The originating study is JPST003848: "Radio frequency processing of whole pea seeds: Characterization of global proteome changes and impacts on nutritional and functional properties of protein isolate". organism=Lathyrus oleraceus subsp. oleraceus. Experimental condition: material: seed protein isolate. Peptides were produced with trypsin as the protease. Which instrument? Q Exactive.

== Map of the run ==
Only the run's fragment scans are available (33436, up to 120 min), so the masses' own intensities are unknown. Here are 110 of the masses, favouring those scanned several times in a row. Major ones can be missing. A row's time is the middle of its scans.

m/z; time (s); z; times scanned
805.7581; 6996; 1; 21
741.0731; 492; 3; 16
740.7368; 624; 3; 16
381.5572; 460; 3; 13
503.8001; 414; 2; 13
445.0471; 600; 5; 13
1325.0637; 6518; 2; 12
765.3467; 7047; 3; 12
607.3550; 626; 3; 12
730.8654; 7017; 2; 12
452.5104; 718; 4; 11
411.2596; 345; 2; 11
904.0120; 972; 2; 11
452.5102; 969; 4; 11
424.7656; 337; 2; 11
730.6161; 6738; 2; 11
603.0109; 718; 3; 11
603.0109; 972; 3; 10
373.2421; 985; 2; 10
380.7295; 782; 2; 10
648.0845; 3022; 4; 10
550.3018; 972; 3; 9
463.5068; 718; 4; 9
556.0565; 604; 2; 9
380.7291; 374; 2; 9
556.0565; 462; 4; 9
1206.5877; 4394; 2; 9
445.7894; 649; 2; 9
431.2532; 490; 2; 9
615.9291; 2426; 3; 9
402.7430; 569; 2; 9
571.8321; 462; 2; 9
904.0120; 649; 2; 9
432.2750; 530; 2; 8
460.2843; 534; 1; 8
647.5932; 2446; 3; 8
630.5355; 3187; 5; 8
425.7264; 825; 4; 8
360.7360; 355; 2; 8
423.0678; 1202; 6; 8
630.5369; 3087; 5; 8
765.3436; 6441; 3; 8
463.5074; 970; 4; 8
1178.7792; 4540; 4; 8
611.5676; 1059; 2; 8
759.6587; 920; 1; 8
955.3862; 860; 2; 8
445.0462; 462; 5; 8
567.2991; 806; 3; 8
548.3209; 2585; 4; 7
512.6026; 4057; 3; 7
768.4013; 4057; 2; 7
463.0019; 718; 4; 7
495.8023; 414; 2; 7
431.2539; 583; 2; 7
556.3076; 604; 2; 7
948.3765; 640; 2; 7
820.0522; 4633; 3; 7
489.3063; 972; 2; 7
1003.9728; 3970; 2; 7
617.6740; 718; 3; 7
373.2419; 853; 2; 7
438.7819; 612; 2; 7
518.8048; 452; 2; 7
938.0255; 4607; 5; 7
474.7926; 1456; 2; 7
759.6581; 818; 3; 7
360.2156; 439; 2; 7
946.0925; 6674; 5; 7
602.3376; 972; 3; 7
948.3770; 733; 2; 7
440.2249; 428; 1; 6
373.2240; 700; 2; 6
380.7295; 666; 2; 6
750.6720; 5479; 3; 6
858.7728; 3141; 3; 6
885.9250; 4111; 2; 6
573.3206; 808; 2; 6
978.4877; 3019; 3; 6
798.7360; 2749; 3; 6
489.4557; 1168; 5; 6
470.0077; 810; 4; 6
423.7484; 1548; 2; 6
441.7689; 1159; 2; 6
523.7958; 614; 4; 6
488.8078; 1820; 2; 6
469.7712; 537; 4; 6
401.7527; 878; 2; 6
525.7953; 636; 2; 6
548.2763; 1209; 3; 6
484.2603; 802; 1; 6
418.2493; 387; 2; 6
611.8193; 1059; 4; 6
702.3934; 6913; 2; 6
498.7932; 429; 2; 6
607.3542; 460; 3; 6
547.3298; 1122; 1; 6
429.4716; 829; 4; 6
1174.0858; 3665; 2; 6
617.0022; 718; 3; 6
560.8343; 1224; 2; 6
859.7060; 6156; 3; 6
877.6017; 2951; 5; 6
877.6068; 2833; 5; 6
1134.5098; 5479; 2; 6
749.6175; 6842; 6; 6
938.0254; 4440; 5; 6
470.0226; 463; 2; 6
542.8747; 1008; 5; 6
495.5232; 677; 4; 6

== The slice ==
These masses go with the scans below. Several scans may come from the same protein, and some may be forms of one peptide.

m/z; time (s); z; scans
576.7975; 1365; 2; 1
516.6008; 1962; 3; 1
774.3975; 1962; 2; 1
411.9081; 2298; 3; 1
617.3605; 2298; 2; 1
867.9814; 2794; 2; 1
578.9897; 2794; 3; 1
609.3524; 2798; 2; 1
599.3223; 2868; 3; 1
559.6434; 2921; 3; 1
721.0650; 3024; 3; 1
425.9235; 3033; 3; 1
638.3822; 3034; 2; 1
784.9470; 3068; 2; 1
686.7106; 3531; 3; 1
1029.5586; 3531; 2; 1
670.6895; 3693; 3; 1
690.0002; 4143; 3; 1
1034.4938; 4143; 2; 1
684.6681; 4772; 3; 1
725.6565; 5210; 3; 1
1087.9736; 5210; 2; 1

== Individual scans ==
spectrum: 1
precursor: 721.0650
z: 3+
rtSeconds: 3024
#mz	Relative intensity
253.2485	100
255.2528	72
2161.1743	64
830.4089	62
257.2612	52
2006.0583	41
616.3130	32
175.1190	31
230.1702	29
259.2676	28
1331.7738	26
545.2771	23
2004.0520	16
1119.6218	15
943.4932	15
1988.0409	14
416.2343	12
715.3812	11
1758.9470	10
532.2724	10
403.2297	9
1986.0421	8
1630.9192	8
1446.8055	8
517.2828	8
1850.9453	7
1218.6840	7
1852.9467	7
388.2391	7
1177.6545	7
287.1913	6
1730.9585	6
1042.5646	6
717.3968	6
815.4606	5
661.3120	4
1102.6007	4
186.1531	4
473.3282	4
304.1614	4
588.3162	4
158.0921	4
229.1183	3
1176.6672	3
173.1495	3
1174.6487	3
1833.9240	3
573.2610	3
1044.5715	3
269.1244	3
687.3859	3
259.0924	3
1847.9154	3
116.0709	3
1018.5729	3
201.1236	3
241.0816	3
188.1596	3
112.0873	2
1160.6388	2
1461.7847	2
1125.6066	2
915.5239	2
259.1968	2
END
Fragment assignments: 112.09 -> Imm-R-NH3; 158.09 -> y1-NH3; 175.12 -> y1; 230.17 -> cleaved tag; 259.20 -> a1; 287.19 -> b1; 304.16 -> y2; 388.24 -> a2; 403.23 -> y3; 416.23 -> b2; 517.28 -> a3; 532.27 -> y4; 545.28 -> b3; 588.32 -> a4; 616.31 -> b4; 661.31 -> y5; 687.39 -> a5; 715.38 -> b5; 717.40 -> TK(tmt)EE internal; 815.46 -> b11++; 830.41 -> b6; 943.49 -> b7; 1018.57 -> y6; 1042.56 -> b8; 1102.60 -> y7-NH3; 1119.62 -> y7; 1125.61 -> b9-H2O; 1218.68 -> y8; 1331.77 -> y9; 1446.81 -> y10; 1730.96 -> a12; 1758.95 -> b12; 2161.17 -> precursor
Suggested sequence: (tmt)-GEEAVDLVTK(tmt)EEVER (confidence 99%)

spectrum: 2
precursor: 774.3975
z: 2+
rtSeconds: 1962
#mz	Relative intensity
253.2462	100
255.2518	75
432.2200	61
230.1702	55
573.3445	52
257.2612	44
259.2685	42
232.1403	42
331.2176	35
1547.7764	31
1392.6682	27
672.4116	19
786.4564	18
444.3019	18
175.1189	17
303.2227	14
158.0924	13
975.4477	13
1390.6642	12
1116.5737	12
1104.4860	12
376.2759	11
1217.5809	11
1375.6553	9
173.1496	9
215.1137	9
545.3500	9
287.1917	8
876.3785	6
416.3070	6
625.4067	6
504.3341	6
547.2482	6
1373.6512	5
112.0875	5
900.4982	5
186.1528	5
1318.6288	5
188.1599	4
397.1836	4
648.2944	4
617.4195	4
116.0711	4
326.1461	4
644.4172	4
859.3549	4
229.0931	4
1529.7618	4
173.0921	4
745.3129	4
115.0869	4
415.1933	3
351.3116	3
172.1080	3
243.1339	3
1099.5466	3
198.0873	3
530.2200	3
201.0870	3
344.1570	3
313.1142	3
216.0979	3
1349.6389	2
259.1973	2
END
Fragment assignments: 112.09 -> Imm-R-NH3; 158.09 -> y1-NH3; 173.09 -> AE-CO internal; 175.12 -> y1; 198.09 -> NT-H2O internal; 201.09 -> AE internal; 215.11 -> y2-NH3; 216.10 -> NT internal; 229.09 -> NN internal; 230.17 -> cleaved tag; 232.14 -> y2; 243.13 -> IE internal; 303.22 -> a1; 331.22 -> b1; 344.16 -> y3-NH3; 415.19 -> y4-NH3; 416.31 -> a2; 432.22 -> y4; 444.30 -> b2; 530.22 -> y5-NH3; 545.35 -> a3; 547.25 -> y5; 573.34 -> b3; 644.42 -> a4; 648.29 -> y6; 672.41 -> b4; 745.31 -> y7-NH3; 786.46 -> b5; 859.35 -> y8-NH3; 876.38 -> y8; 900.50 -> b6; 975.45 -> y9; 1099.55 -> b8-NH3; 1104.49 -> y10; 1116.57 -> b8; 1217.58 -> y11; 1547.78 -> precursor
Suggested sequence: (tmt)-TIEVNNTDAEGR (confidence 99%)

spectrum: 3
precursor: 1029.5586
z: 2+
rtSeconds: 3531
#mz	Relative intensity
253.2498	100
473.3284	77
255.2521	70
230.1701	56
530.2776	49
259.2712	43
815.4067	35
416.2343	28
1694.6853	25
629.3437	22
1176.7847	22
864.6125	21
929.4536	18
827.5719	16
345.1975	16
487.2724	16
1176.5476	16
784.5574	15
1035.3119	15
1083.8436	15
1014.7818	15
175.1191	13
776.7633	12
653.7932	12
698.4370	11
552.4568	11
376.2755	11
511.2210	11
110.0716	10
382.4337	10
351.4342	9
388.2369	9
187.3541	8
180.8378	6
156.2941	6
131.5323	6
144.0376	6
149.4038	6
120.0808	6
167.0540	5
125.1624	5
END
Fragment assignments: 230.17 -> cleaved tag; 345.20 -> b1; 376.28 -> y1; 388.24 -> a2; 416.23 -> b2; 473.33 -> y2; 530.28 -> b3; 629.34 -> b4; 815.41 -> b6; 929.45 -> b7
Suggested sequence: (tmt)-DANVADNLEETALPK(tmt) (confidence 99%)

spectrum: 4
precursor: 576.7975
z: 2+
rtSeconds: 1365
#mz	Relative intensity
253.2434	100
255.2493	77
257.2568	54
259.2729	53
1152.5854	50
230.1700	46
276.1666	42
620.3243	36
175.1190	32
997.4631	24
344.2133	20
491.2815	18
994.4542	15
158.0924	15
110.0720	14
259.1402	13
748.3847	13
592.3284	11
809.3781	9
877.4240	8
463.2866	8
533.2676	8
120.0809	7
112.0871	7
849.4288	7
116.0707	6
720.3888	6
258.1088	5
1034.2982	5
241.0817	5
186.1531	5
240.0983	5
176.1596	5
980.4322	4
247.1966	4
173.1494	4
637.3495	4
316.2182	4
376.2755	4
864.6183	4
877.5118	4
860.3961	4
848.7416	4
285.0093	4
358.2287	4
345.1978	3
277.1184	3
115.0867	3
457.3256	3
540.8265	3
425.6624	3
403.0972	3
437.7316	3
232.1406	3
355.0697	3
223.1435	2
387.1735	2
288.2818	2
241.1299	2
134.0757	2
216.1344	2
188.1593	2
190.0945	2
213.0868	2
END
Fragment assignments: 112.09 -> Imm-R-NH3; 120.08 -> Imm-F; 158.09 -> y1-NH3; 175.12 -> y1; 230.17 -> cleaved tag; 259.14 -> y2-NH3; 276.17 -> y2; 316.22 -> a1; 344.21 -> b1; 463.29 -> a2; 491.28 -> b2; 533.27 -> y4; 592.33 -> a3; 620.32 -> b3; 720.39 -> a4; 748.38 -> b4; 809.38 -> y6; 849.43 -> a5; 860.40 -> b5-NH3; 877.42 -> b5; 1152.59 -> precursor
Suggested sequence: (tmt)-NFEQETR (confidence 85%) or something unlisted (confidence 15%)

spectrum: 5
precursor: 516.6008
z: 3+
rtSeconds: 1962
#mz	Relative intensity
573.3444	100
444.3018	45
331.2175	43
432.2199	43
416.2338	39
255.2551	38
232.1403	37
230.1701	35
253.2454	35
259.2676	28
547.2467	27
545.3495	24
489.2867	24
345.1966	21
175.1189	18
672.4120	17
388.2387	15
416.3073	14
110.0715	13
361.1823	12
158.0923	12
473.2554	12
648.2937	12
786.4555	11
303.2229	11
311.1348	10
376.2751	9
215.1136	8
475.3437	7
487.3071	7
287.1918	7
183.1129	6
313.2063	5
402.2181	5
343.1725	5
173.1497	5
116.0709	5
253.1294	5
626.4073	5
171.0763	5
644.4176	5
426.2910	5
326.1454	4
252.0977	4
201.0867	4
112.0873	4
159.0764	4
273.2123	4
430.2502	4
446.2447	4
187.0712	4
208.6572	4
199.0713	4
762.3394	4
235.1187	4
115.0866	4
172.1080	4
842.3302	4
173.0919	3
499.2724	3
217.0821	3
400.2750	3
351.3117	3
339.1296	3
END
The same neutral mass as scan 2, at another charge and at about the same time. Recurring here: that scan's b3, b4, b5, y1, y2, y4, y5 and y6.
Fragment assignments: 112.09 -> Imm-R-NH3; 158.09 -> y1-NH3; 159.08 -> DA-CO internal; 173.09 -> AE-CO internal; 175.12 -> y1; 187.07 -> DA internal; 199.07 -> TD-H2O internal; 201.09 -> AE internal; 215.11 -> y2-NH3; 217.08 -> TD internal; 230.17 -> cleaved tag; 232.14 -> y2; 303.22 -> a1; 331.22 -> b1; 343.17 -> y3-H2O; 361.18 -> y3; 416.31 -> a2; 426.29 -> b2-H2O; 432.22 -> y4; 444.30 -> b2; 545.35 -> a3; 547.25 -> y5; 573.34 -> b3; 644.42 -> a4; 648.29 -> y6; 672.41 -> b4; 762.34 -> y7; 786.46 -> b5
Suggested sequence: (tmt)-TIEVNNTDAEGR (confidence 99%)

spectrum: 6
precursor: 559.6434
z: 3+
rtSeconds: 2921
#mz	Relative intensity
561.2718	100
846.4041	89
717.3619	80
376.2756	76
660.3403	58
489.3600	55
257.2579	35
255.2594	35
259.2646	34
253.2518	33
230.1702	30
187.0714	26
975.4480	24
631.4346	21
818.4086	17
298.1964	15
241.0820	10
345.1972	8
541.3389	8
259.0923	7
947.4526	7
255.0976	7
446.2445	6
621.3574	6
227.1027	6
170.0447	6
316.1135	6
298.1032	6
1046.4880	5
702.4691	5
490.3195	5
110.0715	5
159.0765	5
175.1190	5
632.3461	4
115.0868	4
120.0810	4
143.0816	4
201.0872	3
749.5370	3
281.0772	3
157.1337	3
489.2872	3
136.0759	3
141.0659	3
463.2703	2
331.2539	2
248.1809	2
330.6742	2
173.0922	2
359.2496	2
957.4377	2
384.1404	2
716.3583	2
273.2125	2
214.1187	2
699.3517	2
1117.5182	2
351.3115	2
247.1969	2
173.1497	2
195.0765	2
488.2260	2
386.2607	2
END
Fragment assignments: 115.09 -> AA-CO internal; 143.08 -> AA internal; 159.08 -> GE-CO internal; 173.09 -> EA-CO internal; 187.07 -> GE internal; 201.09 -> EA internal; 214.12 -> AAA internal; 230.17 -> cleaved tag; 241.08 -> EE-H2O internal; 259.09 -> EE internal; 298.10 -> GEE-H2O internal; 316.11 -> GEE internal; 345.20 -> b1; 359.25 -> y1-NH3; 376.28 -> y1; 446.24 -> b2; 489.36 -> y2; 561.27 -> b3; 631.43 -> y4; 632.35 -> a4; 660.34 -> b4; 699.35 -> b5-H2O; 702.47 -> y5; 717.36 -> b5; 818.41 -> a6; 846.40 -> b6; 947.45 -> a7; 957.44 -> b7-H2O; 975.45 -> b7; 1046.49 -> b8; 1117.52 -> b9
Suggested sequence: (tmt)-DTDVGEEAAALK(tmt) (confidence 99%)

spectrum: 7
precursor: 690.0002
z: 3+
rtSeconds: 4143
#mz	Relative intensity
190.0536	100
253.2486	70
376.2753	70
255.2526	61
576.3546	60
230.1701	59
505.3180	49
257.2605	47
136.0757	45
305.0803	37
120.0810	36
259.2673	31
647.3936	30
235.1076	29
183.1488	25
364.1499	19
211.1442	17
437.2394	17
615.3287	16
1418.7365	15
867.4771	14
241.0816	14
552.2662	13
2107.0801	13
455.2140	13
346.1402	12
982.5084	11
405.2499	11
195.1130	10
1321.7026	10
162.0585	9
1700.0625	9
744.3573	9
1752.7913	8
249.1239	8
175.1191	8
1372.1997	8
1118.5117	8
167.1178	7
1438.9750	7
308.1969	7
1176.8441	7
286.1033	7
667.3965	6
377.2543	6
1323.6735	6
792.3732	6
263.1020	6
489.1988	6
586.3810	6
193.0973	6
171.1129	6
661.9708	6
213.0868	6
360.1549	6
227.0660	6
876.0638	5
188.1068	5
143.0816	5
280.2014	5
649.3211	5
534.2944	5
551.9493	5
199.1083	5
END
Fragment assignments: 120.08 -> Imm-F; 136.08 -> Imm-Y; 143.08 -> AA internal; 162.06 -> a1; 167.12 -> PP-CO internal; 171.11 -> TP-CO internal; 183.15 -> PI-CO internal; 190.05 -> b1; 195.11 -> PP internal; 199.11 -> TP internal; 211.14 -> PI internal; 230.17 -> cleaved tag; 235.11 -> YA internal; 241.08 -> b2-CH4SO; 249.12 -> FT internal; 263.10 -> DF internal; 305.08 -> b2; 308.20 -> PPI internal; 346.14 -> DFT-H2O internal; 364.15 -> DFT internal; 376.28 -> y1; 405.25 -> PPPI internal; 437.24 -> PPIE internal; 455.21 -> PIED internal; 489.20 -> b4-CH4SO; 505.32 -> y2; 534.29 -> PPPIE internal; 552.27 -> PPIED internal; 576.35 -> y3; 647.39 -> y4; 649.32 -> PPPIED internal; 867.48 -> y6; 982.51 -> y7; 1418.74 -> y11
Suggested sequence: (ac)-M(ox)DFTPPPIEDGYAAEK(tmt) (confidence 99%)

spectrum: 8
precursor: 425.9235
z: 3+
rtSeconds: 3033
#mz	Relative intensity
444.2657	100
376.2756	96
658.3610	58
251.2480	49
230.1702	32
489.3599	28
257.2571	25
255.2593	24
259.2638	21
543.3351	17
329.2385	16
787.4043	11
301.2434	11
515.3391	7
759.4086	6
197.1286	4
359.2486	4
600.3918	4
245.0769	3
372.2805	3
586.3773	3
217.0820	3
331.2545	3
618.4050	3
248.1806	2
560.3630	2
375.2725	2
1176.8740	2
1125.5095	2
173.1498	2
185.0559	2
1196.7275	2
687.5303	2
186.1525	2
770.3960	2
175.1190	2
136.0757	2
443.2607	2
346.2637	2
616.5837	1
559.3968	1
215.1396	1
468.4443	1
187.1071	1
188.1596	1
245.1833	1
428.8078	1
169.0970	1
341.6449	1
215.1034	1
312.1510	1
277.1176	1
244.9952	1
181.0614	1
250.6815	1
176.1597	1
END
Fragment assignments: 187.11 -> DV-CO internal; 215.10 -> DV internal; 217.08 -> DE-CO internal; 230.17 -> cleaved tag; 245.08 -> DE internal; 245.18 -> y2++; 301.24 -> a1; 329.24 -> b1; 359.25 -> y1-NH3; 376.28 -> y1; 444.27 -> b2; 489.36 -> y2; 515.34 -> a3; 543.34 -> b3; 600.39 -> y3-H2O; 618.41 -> y3; 658.36 -> b4; 759.41 -> a5; 787.40 -> b5
Suggested sequence: (tmt)-VDVDELK(tmt) (confidence 99%)

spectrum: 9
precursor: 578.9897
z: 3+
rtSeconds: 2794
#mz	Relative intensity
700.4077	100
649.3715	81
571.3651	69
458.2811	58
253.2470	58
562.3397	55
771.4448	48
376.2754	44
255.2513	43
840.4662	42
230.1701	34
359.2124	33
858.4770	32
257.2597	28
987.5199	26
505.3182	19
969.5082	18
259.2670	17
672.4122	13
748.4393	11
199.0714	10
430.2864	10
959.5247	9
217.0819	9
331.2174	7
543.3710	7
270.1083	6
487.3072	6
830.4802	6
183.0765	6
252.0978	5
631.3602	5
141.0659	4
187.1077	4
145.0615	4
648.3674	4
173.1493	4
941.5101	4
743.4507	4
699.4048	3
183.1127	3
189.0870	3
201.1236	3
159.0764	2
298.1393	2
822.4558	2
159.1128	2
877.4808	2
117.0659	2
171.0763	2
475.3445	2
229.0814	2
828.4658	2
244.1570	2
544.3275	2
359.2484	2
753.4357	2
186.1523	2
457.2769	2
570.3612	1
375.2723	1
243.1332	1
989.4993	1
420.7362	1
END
Fragment assignments: 117.07 -> SG-CO internal; 141.07 -> AS-H2O internal; 145.06 -> SG internal; 159.08 -> AS internal; 159.11 -> VS-CO internal; 187.11 -> VS internal; 189.09 -> SE-CO internal; 199.07 -> SE-H2O internal; 217.08 -> SE internal; 230.17 -> cleaved tag; 243.13 -> LE internal; 244.16 -> y2-H2O++; 331.22 -> a1; 359.21 -> b1; 359.25 -> y1-NH3; 376.28 -> y1; 430.29 -> a2; 458.28 -> b2; 487.31 -> y2-H2O; 505.32 -> y2; 543.37 -> a3; 544.33 -> y3-H2O; 562.34 -> y3; 571.37 -> b3; 631.36 -> y4-H2O; 649.37 -> y4; 672.41 -> a4; 700.41 -> b4; 743.45 -> a5; 748.44 -> y5; 753.44 -> b5-H2O; 771.44 -> b5; 830.48 -> a6; 840.47 -> b6-H2O; 858.48 -> b6; 877.48 -> y6; 959.52 -> a7; 969.51 -> b7-H2O; 987.52 -> b7
Suggested sequence: (tmt)-EVLEASEVSGEK(tmt) (confidence 99%)

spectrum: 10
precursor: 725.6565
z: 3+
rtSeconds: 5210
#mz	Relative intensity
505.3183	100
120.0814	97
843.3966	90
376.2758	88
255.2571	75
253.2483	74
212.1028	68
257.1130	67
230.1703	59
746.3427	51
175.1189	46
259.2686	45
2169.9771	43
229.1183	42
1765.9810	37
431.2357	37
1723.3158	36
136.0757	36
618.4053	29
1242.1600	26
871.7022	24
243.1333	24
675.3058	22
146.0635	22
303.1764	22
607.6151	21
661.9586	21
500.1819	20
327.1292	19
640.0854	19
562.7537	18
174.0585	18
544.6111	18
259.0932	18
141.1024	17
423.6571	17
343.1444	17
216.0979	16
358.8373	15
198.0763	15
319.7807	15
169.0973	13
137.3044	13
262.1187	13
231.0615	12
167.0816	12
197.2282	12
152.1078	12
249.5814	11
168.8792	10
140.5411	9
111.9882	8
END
Fragment assignments: 146.06 -> a1; 174.06 -> b1; 175.12 -> y1; 303.18 -> y2; 431.24 -> y3; 500.18 -> b4; 675.31 -> y5; 746.34 -> y6; 843.40 -> y7
Suggested sequence: (ac)-MDPNMIADMASLPAEDQQR (confidence 90%)

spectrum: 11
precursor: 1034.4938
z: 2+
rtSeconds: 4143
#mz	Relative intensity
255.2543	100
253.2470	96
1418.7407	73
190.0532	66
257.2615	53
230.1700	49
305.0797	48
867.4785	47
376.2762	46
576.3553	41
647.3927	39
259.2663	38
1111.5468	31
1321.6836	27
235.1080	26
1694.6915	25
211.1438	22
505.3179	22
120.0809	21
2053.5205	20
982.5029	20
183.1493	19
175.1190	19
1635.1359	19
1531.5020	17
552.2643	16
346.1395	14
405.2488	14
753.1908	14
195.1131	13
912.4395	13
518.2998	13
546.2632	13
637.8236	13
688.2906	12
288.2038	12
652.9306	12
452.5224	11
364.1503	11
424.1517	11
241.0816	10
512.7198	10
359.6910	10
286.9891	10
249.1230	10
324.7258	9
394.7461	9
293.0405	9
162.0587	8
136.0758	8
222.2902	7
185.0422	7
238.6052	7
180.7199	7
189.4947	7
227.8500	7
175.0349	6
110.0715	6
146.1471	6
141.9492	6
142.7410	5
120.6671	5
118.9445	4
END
Same neutral mass as scan 7, at another charge and at about the same time. Shared peaks include that scan's b2, y1, y2, y3, y4, y6, y7 and y11.
Fragment assignments: 120.08 -> Imm-F; 136.08 -> Imm-Y; 162.06 -> a1; 190.05 -> b1; 230.17 -> cleaved tag; 241.08 -> b2-CH4SO; 305.08 -> b2; 346.14 -> DFT-H2O internal; 364.15 -> DFT internal; 376.28 -> y1; 405.25 -> PPPI internal; 424.15 -> a3; 505.32 -> y2; 552.26 -> PPIED internal; 576.36 -> y3; 647.39 -> y4; 867.48 -> y6; 982.50 -> y7; 1111.55 -> y8; 1321.68 -> y10; 1418.74 -> y11
Suggested sequence: (ac)-M(ox)DFTPPPIEDGYAAEK(tmt) (confidence 99%)

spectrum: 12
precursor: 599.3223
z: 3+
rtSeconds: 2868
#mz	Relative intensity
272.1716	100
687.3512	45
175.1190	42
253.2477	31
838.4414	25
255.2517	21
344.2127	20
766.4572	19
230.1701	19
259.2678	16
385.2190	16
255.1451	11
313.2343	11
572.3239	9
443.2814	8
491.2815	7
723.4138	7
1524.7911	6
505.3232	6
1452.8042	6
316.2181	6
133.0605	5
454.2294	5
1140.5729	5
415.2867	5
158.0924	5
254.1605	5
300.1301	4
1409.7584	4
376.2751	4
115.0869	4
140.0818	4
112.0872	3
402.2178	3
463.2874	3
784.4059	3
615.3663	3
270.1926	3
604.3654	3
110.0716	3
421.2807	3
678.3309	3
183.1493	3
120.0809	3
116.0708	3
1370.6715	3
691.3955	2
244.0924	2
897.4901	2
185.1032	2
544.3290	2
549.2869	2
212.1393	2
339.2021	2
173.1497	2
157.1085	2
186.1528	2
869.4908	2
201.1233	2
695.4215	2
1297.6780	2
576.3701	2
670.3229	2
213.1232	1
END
Fragment assignments: 112.09 -> Imm-R-NH3; 157.11 -> y1-H2O; 158.09 -> y1-NH3; 175.12 -> y1; 230.17 -> cleaved tag; 244.09 -> QD internal; 254.16 -> y2-H2O; 255.15 -> y2-NH3; 270.19 -> IR internal; 272.17 -> y2; 316.22 -> a1; 339.20 -> PLQ internal; 344.21 -> b1; 385.22 -> DIR internal; 415.29 -> a2; 443.28 -> b2; 454.23 -> DPLQ internal; 544.33 -> a3; 572.32 -> b3; 670.32 -> b4-NH3; 687.35 -> b4; 723.41 -> PLQDIR internal; 784.41 -> b5; 869.49 -> a6; 897.49 -> b6; 1140.57 -> b8; 1409.76 -> b10; 1524.79 -> b11
Suggested sequence: (tmt)-NVEDPLQDIRDPR (confidence 99%)

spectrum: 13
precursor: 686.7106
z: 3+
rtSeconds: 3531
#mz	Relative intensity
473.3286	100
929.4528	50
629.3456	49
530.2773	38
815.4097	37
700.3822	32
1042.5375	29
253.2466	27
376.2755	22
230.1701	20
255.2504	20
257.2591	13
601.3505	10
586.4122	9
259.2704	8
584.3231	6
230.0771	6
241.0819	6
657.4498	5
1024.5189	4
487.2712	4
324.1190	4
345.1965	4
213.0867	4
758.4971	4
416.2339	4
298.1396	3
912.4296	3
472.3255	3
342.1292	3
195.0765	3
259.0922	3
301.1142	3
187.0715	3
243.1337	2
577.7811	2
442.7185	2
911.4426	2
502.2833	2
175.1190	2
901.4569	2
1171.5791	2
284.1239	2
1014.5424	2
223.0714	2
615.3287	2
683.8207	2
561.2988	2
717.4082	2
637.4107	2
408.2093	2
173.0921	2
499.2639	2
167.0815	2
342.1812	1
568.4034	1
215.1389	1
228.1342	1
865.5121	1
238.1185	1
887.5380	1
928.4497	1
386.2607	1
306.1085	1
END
Same neutral mass as scan 3, at another charge and at about the same time. Shared peaks include that scan's b1, b2, b3, b4, b6, b7, y1 and y2.
Fragment assignments: 173.09 -> TA internal; 187.07 -> AD internal; 215.14 -> LE-CO internal; 228.13 -> NL internal; 230.08 -> DN internal; 230.17 -> cleaved tag; 241.08 -> EE-H2O internal; 243.13 -> LE internal; 259.09 -> EE internal; 301.11 -> ADN internal; 345.20 -> b1; 376.28 -> y1; 416.23 -> b2; 473.33 -> y2; 502.28 -> a3; 530.28 -> b3; 568.40 -> y3-H2O; 586.41 -> y3; 601.35 -> a4; 629.35 -> b4; 657.45 -> y4; 700.38 -> b5; 758.50 -> y5; 815.41 -> b6; 887.54 -> y6; 901.46 -> a7; 911.44 -> b7-H2O; 912.43 -> b7-NH3; 929.45 -> b7; 1014.54 -> a8; 1024.52 -> b8-H2O; 1042.54 -> b8; 1171.58 -> b9
Suggested sequence: (tmt)-DANVADNLEETALPK(tmt) (confidence 99%)

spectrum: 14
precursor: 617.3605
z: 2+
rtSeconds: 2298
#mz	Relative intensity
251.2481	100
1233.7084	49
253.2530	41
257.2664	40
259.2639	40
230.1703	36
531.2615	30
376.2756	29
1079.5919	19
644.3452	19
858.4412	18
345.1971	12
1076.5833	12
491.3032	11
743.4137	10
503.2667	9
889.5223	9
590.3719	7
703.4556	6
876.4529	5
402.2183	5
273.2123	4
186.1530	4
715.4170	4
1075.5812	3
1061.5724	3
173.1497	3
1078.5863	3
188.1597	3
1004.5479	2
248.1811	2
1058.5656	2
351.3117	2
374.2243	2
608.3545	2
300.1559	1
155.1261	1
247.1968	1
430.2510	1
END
Fragment assignments: 230.17 -> cleaved tag; 300.16 -> GEL internal; 345.20 -> b1; 374.22 -> a2; 376.28 -> y1; 402.22 -> b2; 491.30 -> y2; 503.27 -> a3; 531.26 -> b3; 590.37 -> y3; 608.35 -> precursor-H2O++; 644.35 -> b4; 703.46 -> y4; 715.42 -> a5; 743.41 -> b5; 858.44 -> b6; 889.52 -> y6; 1233.71 -> precursor
Suggested sequence: (tmt)-DGELVDK(tmt) (confidence 99%)

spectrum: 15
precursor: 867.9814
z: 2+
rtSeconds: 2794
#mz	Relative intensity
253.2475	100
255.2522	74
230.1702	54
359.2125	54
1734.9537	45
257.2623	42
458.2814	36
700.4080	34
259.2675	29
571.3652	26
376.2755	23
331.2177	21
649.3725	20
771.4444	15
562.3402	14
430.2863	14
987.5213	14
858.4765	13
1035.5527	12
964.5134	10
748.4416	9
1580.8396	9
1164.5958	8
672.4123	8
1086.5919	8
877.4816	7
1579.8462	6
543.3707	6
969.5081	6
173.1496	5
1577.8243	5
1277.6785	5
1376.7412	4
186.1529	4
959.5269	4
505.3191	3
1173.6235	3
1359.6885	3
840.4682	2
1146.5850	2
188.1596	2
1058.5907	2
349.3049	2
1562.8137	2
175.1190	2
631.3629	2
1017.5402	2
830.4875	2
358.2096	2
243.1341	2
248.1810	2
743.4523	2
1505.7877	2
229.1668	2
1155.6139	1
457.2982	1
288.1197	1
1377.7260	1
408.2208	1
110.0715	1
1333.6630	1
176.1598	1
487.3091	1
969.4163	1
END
Same neutral mass as scan 9, at another charge and at about the same time. Recurring here: that scan's b6, b7, y1, y2, y3, y4, y5 and y6.
Fragment assignments: 230.17 -> cleaved tag; 243.13 -> LE internal; 288.12 -> EAS internal; 331.22 -> a1; 359.21 -> b1; 376.28 -> y1; 430.29 -> a2; 458.28 -> b2; 487.31 -> y2-H2O; 505.32 -> y2; 543.37 -> a3; 562.34 -> y3; 571.37 -> b3; 631.36 -> y4-H2O; 649.37 -> y4; 672.41 -> a4; 700.41 -> b4; 743.45 -> a5; 748.44 -> y5; 771.44 -> b5; 830.49 -> a6; 840.47 -> b6-H2O; 858.48 -> b6; 877.48 -> y6; 959.53 -> a7; 964.51 -> y7; 969.51 -> b7-H2O; 987.52 -> b7; 1017.54 -> y8-H2O; 1035.55 -> y8; 1058.59 -> a8; 1086.59 -> b8; 1146.59 -> y9-H2O; 1155.61 -> b9-H2O; 1164.60 -> y9; 1173.62 -> b9; 1277.68 -> y10; 1359.69 -> b11; 1376.74 -> y11; 1734.95 -> precursor
Suggested sequence: (tmt)-EVLEASEVSGEK(tmt) (confidence 99%)

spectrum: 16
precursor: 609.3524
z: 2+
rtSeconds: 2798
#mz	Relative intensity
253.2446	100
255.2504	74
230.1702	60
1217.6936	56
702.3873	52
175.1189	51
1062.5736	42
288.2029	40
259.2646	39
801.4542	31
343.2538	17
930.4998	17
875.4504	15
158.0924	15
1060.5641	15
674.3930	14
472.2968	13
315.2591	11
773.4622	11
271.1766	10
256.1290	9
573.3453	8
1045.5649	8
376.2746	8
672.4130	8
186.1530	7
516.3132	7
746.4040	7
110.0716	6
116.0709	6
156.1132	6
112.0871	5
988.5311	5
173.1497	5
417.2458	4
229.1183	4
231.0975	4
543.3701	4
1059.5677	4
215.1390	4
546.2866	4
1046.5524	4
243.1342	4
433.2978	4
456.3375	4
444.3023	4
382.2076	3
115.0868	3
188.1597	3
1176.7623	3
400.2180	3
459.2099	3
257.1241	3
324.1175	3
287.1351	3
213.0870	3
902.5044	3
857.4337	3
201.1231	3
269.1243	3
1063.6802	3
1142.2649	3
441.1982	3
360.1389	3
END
Fragment assignments: 112.09 -> Imm-R-NH3; 158.09 -> y1-NH3; 175.12 -> y1; 230.17 -> cleaved tag; 271.18 -> y2-NH3; 288.20 -> y2; 315.26 -> a1; 343.25 -> b1; 360.14 -> ETE internal; 400.22 -> y3-NH3; 417.25 -> y3; 444.30 -> a2; 459.21 -> ETEV internal; 472.30 -> b2; 516.31 -> y4; 573.35 -> b3; 674.39 -> a4; 702.39 -> b4; 746.40 -> y6; 773.46 -> a5; 801.45 -> b5; 857.43 -> y7-H2O; 875.45 -> y7; 902.50 -> a6; 930.50 -> b6; 1217.69 -> precursor
Suggested sequence: (tmt)-LETEVELR (confidence 99%)

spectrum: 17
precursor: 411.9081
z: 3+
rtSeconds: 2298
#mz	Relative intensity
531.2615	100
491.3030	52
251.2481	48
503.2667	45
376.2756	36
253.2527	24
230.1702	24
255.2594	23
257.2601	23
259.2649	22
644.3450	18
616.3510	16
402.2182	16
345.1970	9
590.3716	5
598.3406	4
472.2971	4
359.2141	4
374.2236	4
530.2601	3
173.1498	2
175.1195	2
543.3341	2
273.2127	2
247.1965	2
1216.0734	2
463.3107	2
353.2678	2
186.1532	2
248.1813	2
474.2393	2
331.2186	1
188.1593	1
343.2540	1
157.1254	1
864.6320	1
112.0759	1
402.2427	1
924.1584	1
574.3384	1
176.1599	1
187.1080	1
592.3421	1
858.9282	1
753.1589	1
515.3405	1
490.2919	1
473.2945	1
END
The same neutral mass as scan 14, in a different charge state and at about the same time. Recurring here: scan 14's b1, b2, b3, b4, y1, y2 and y3.
Fragment assignments: 230.17 -> cleaved tag; 345.20 -> b1; 374.22 -> a2; 376.28 -> y1; 402.22 -> b2; 473.29 -> y2-H2O; 491.30 -> y2; 503.27 -> a3; 531.26 -> b3; 590.37 -> y3; 616.35 -> a4; 644.35 -> b4
Suggested sequence: (tmt)-DGELVDK(tmt) (confidence 99%)

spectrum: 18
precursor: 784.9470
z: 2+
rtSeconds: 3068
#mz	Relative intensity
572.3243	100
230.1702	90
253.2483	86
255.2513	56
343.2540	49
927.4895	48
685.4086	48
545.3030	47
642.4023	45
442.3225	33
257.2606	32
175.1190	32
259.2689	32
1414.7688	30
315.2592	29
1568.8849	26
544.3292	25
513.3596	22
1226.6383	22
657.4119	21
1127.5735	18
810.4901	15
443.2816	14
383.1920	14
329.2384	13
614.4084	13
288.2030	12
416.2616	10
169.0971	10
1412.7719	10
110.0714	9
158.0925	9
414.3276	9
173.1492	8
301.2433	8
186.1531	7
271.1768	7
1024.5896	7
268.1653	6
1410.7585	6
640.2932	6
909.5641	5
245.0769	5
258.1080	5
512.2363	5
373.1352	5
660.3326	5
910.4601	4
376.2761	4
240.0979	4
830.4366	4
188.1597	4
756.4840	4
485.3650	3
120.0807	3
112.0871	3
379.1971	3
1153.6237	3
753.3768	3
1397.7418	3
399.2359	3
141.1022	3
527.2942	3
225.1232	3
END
Fragment assignments: 112.09 -> Imm-R-NH3; 158.09 -> y1-NH3; 175.12 -> y1; 230.17 -> cleaved tag; 268.17 -> PAV internal; 271.18 -> y2-NH3; 288.20 -> y2; 315.26 -> a1; 343.25 -> b1; 373.14 -> DEQ internal; 383.19 -> PAVD internal; 399.24 -> y3-NH3; 414.33 -> a2; 416.26 -> y3; 442.32 -> b2; 485.37 -> a3; 512.24 -> PAVDE internal; 513.36 -> b3; 527.29 -> y4-H2O; 545.30 -> y4; 614.41 -> a4; 640.29 -> PAVDEQ internal; 642.40 -> b4; 660.33 -> y5; 810.49 -> b6; 830.44 -> y7; 909.56 -> b7; 910.46 -> y8-NH3; 927.49 -> y8; 1024.59 -> b8; 1127.57 -> y10; 1153.62 -> b9; 1226.64 -> y11; 1568.88 -> precursor
Suggested sequence: (tmt)-LVAEPAVDEQIR (confidence 99%)

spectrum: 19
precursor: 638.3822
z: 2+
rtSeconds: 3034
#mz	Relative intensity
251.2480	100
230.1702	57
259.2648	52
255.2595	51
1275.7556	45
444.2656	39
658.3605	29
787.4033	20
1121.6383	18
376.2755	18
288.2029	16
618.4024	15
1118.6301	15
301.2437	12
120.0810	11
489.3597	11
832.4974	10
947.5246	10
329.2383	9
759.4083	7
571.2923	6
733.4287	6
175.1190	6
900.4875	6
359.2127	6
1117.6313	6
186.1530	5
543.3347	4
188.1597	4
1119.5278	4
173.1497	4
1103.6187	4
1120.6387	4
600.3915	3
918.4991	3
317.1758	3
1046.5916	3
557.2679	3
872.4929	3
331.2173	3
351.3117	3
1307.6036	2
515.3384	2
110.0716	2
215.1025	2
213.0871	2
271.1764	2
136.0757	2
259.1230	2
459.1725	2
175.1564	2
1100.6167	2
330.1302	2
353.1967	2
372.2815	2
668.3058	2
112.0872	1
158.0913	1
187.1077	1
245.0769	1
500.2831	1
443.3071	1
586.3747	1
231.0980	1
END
Same neutral mass as scan 8, in a different charge state and at about the same time. Shared peaks include that scan's b1, b2, b3, b4, b5, y1, y2 and y3.
Fragment assignments: 230.17 -> cleaved tag; 301.24 -> a1; 329.24 -> b1; 330.13 -> DVD internal; 376.28 -> y1; 444.27 -> b2; 459.17 -> DVDE internal; 489.36 -> y2; 515.34 -> a3; 543.33 -> b3; 600.39 -> y3-H2O; 618.40 -> y3; 658.36 -> b4; 733.43 -> y4; 759.41 -> a5; 787.40 -> b5; 832.50 -> y5; 872.49 -> a6; 900.49 -> b6; 947.52 -> y6; 1275.76 -> precursor
Suggested sequence: (tmt)-VDVDELK(tmt) (confidence 99%)

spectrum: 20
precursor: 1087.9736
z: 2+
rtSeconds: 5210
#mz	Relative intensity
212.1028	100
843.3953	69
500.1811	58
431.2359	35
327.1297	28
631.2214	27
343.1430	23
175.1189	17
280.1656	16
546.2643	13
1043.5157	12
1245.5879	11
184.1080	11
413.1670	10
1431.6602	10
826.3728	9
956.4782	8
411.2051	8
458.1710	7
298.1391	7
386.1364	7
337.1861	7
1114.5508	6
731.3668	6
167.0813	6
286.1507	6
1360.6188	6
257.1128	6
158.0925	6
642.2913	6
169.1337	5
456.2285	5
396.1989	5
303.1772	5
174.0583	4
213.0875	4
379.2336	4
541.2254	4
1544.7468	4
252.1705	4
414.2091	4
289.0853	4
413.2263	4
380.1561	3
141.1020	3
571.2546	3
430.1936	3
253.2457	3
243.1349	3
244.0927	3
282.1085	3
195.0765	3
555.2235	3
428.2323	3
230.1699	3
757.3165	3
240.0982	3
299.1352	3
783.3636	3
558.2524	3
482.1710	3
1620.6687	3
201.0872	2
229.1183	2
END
Same neutral mass as scan 10, in a different charge state and at about the same time. Shared peaks include that scan's b1, b4, y1, y2, y3 and y7.
Fragment assignments: 158.09 -> y1-NH3; 174.06 -> b1; 175.12 -> y1; 184.11 -> PN-CO internal; 201.09 -> AE internal; 212.10 -> PN internal; 213.09 -> DP internal; 244.09 -> DQ internal; 286.15 -> y2-NH3; 289.09 -> b2; 298.14 -> PAE internal; 303.18 -> y2; 327.13 -> DPN internal; 343.14 -> PNM internal; 386.14 -> b3; 413.17 -> PAED internal; 413.23 -> y3-H2O; 414.21 -> y3-NH3; 431.24 -> y3; 456.23 -> PNMI internal; 458.17 -> DPNM internal; 482.17 -> b4-H2O; 500.18 -> b4; 541.23 -> PAEDQ internal; 546.26 -> y4; 631.22 -> b5; 642.29 -> PNMIAD internal; 826.37 -> y7-NH3; 843.40 -> y7; 956.48 -> y8; 1043.52 -> y9; 1114.55 -> y10; 1245.59 -> y11; 1360.62 -> y12; 1431.66 -> y13; 1544.75 -> y14
Suggested sequence: (ac)-MDPNMIADMASLPAEDQQR (confidence 90%)

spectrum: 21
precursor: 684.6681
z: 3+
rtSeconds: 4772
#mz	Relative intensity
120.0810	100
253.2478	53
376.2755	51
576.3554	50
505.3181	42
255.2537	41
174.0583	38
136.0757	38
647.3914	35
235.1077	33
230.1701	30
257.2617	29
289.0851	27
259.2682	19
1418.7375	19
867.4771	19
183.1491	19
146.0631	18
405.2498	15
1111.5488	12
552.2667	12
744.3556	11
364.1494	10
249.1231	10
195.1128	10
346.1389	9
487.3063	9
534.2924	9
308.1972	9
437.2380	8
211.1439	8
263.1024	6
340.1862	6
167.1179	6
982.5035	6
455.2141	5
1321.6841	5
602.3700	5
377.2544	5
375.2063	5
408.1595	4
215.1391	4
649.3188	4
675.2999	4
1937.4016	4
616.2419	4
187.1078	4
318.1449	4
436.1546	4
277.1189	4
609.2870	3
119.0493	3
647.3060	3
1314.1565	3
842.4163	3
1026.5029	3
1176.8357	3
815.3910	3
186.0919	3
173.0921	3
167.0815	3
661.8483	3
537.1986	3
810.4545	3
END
Against scan 11, the neutral mass is about 15.99 Da lighter. Shared peaks include scan 11's y2, y3, y4, y6, y7, y8, y10 and y11. Shifted by that mass: scan 11's b1 to 174.06, b2 to 289.09.
Fragment assignments: 120.08 -> Imm-F; 136.08 -> Imm-Y; 146.06 -> a1; 167.12 -> PP-CO internal; 174.06 -> b1; 183.15 -> PI-CO internal; 195.11 -> PP internal; 211.14 -> PI internal; 230.17 -> cleaved tag; 235.11 -> YA internal; 249.12 -> FT internal; 263.10 -> DF internal; 289.09 -> b2; 308.20 -> PPI internal; 340.19 -> PIE internal; 346.14 -> DFT-H2O internal; 364.15 -> DFT internal; 376.28 -> y1; 405.25 -> PPPI internal; 408.16 -> a3; 436.15 -> b3; 437.24 -> PPIE internal; 455.21 -> PIED internal; 487.31 -> y2-H2O; 505.32 -> y2; 534.29 -> PPPIE internal; 537.20 -> b4; 552.27 -> PPIED internal; 576.36 -> y3; 609.29 -> PPIEDG internal; 616.24 -> b5-H2O; 647.39 -> y4; 649.32 -> PPPIED internal; 675.30 -> PIEDGY internal; 810.45 -> y5; 867.48 -> y6; 982.50 -> y7; 1111.55 -> y8; 1321.68 -> y10; 1418.74 -> y11
Suggested sequence: (ac)-MDFTPPPIEDGYAAEK(tmt) (confidence 99%)

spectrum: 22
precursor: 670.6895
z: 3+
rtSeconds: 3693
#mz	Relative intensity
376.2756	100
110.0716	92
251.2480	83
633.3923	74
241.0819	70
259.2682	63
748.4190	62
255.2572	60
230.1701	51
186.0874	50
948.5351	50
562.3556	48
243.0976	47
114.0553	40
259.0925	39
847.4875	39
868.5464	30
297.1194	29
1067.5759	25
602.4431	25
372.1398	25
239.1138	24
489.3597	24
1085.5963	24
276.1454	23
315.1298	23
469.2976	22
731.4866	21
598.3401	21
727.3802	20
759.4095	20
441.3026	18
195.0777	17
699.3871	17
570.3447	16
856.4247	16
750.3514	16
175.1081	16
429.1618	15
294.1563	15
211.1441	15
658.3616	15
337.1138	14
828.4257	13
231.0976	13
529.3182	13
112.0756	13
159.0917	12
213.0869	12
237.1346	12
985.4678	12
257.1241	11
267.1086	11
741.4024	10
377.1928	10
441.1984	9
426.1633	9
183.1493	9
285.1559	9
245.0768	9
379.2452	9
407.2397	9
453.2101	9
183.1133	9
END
Fragment assignments: 110.07 -> Imm-H; 114.06 -> b1; 159.09 -> Imm-W; 230.17 -> cleaved tag; 243.10 -> b2; 285.16 -> GQV internal; 294.16 -> GVH internal; 297.12 -> EGQ-H2O internal; 315.13 -> EGQ internal; 372.14 -> b3; 376.28 -> y1; 407.24 -> IGVH internal; 429.16 -> b4; 453.21 -> HTVD internal; 562.36 -> y2; 633.39 -> y3; 748.42 -> y4; 847.49 -> y5; 948.54 -> y6; 1067.58 -> y7-H2O; 1085.60 -> y7
Suggested sequence: (ac)-AEEGQVIGVHTVDAWK(tmt) (confidence 99%)

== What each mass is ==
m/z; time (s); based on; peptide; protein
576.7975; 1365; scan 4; (tmt)-NFEQETR; UBX domain-containing protein (A0A9D4XF23)
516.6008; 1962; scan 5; (tmt)-TIEVNNTDAEGR; Cytosol aminopeptidase domain-containing protein (A0A9D4X719)
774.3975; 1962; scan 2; (tmt)-TIEVNNTDAEGR; Cytosol aminopeptidase domain-containing protein (A0A9D4X719)
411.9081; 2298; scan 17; (tmt)-DGELVDK(tmt); Thioredoxin h (Q8GUR9)
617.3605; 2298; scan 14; (tmt)-DGELVDK(tmt); Thioredoxin h (Q8GUR9)
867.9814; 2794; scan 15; (tmt)-EVLEASEVSGEK(tmt); Cytosol aminopeptidase domain-containing protein (A0A9D4X719)
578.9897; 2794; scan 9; (tmt)-EVLEASEVSGEK(tmt); Cytosol aminopeptidase domain-containing protein (A0A9D4X719)
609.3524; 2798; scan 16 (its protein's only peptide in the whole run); (tmt)-LETEVELR; Eukaryotic translation initiation factor 3 subunit A (A0A9D4XU20) (rests on one peptide)
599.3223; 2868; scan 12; (tmt)-NVEDPLQDIRDPR; Importin N-terminal domain-containing protein (A0A9D4XN97)
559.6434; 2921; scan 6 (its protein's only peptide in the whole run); (tmt)-DTDVGEEAAALK(tmt); Heme-binding protein 2-like (A0A9D4XHW4) (rests on one peptide)
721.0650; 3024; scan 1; (tmt)-GEEAVDLVTK(tmt)EEVER; Inosine-5'-monophosphate dehydrogenase (A0A9D4XX99)
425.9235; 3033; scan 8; (tmt)-VDVDELK(tmt); Thioredoxin h (Q8GUR9)
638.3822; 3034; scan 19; (tmt)-VDVDELK(tmt); Thioredoxin h (Q8GUR9)
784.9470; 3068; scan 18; (tmt)-LVAEPAVDEQIR; Importin N-terminal domain-containing protein (A0A9D4XN97)
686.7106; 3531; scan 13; (tmt)-DANVADNLEETALPK(tmt); UBX domain-containing protein (A0A9D4XF23)
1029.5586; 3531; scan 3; (tmt)-DANVADNLEETALPK(tmt); UBX domain-containing protein (A0A9D4XF23)
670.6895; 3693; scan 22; (ac)-AEEGQVIGVHTVDAWK(tmt); Thioredoxin h (Q8GUR9)
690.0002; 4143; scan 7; (ac)-M(ox)DFTPPPIEDGYAAEK(tmt); Inosine-5'-monophosphate dehydrogenase (A0A9D4XX99)
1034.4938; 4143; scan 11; (ac)-M(ox)DFTPPPIEDGYAAEK(tmt); Inosine-5'-monophosphate dehydrogenase (A0A9D4XX99)
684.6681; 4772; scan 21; (ac)-MDFTPPPIEDGYAAEK(tmt); Inosine-5'-monophosphate dehydrogenase (A0A9D4XX99)
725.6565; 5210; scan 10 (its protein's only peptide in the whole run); (ac)-MDPNMIADMASLPAEDQQR; Uncharacterized protein (A0A9D4W0G5) (rests on one peptide)
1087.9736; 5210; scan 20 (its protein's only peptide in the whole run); (ac)-MDPNMIADMASLPAEDQQR; Uncharacterized protein (A0A9D4W0G5) (rests on one peptide)

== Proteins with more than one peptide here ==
- Scans 1, 7, 11 and 21: 2 peptides of Inosine-5'-monophosphate dehydrogenase (KIW84_032991, A0A9D4XX99). These scans cover residues 1-16 and 201-215 of its 502 residues.
- Scans 2, 5, 9 and 15: 2 peptides of Cytosol aminopeptidase domain-containing protein (KIW84_040262, A0A9D4X719). These scans cover residues 421-432 and 481-492 of its 574 residues.
- Scans 3, 4 and 13: 2 peptides of UBX domain-containing protein (KIW84_043335, A0A9D4XF23). These scans cover residues 134-140 and 348-362 of its 458 residues.
- Scans 8, 14, 17, 19 and 22: 3 peptides of Thioredoxin h (KIW84_050489, Q8GUR9). These scans cover residues 2-17, 64-70 and 89-95 of its 113 residues.
- Scans 12 and 18: 2 peptides of Importin N-terminal domain-containing protein (KIW84_045479, A0A9D4XN97). These scans cover residues 49-60 and 912-924 of its 970 residues.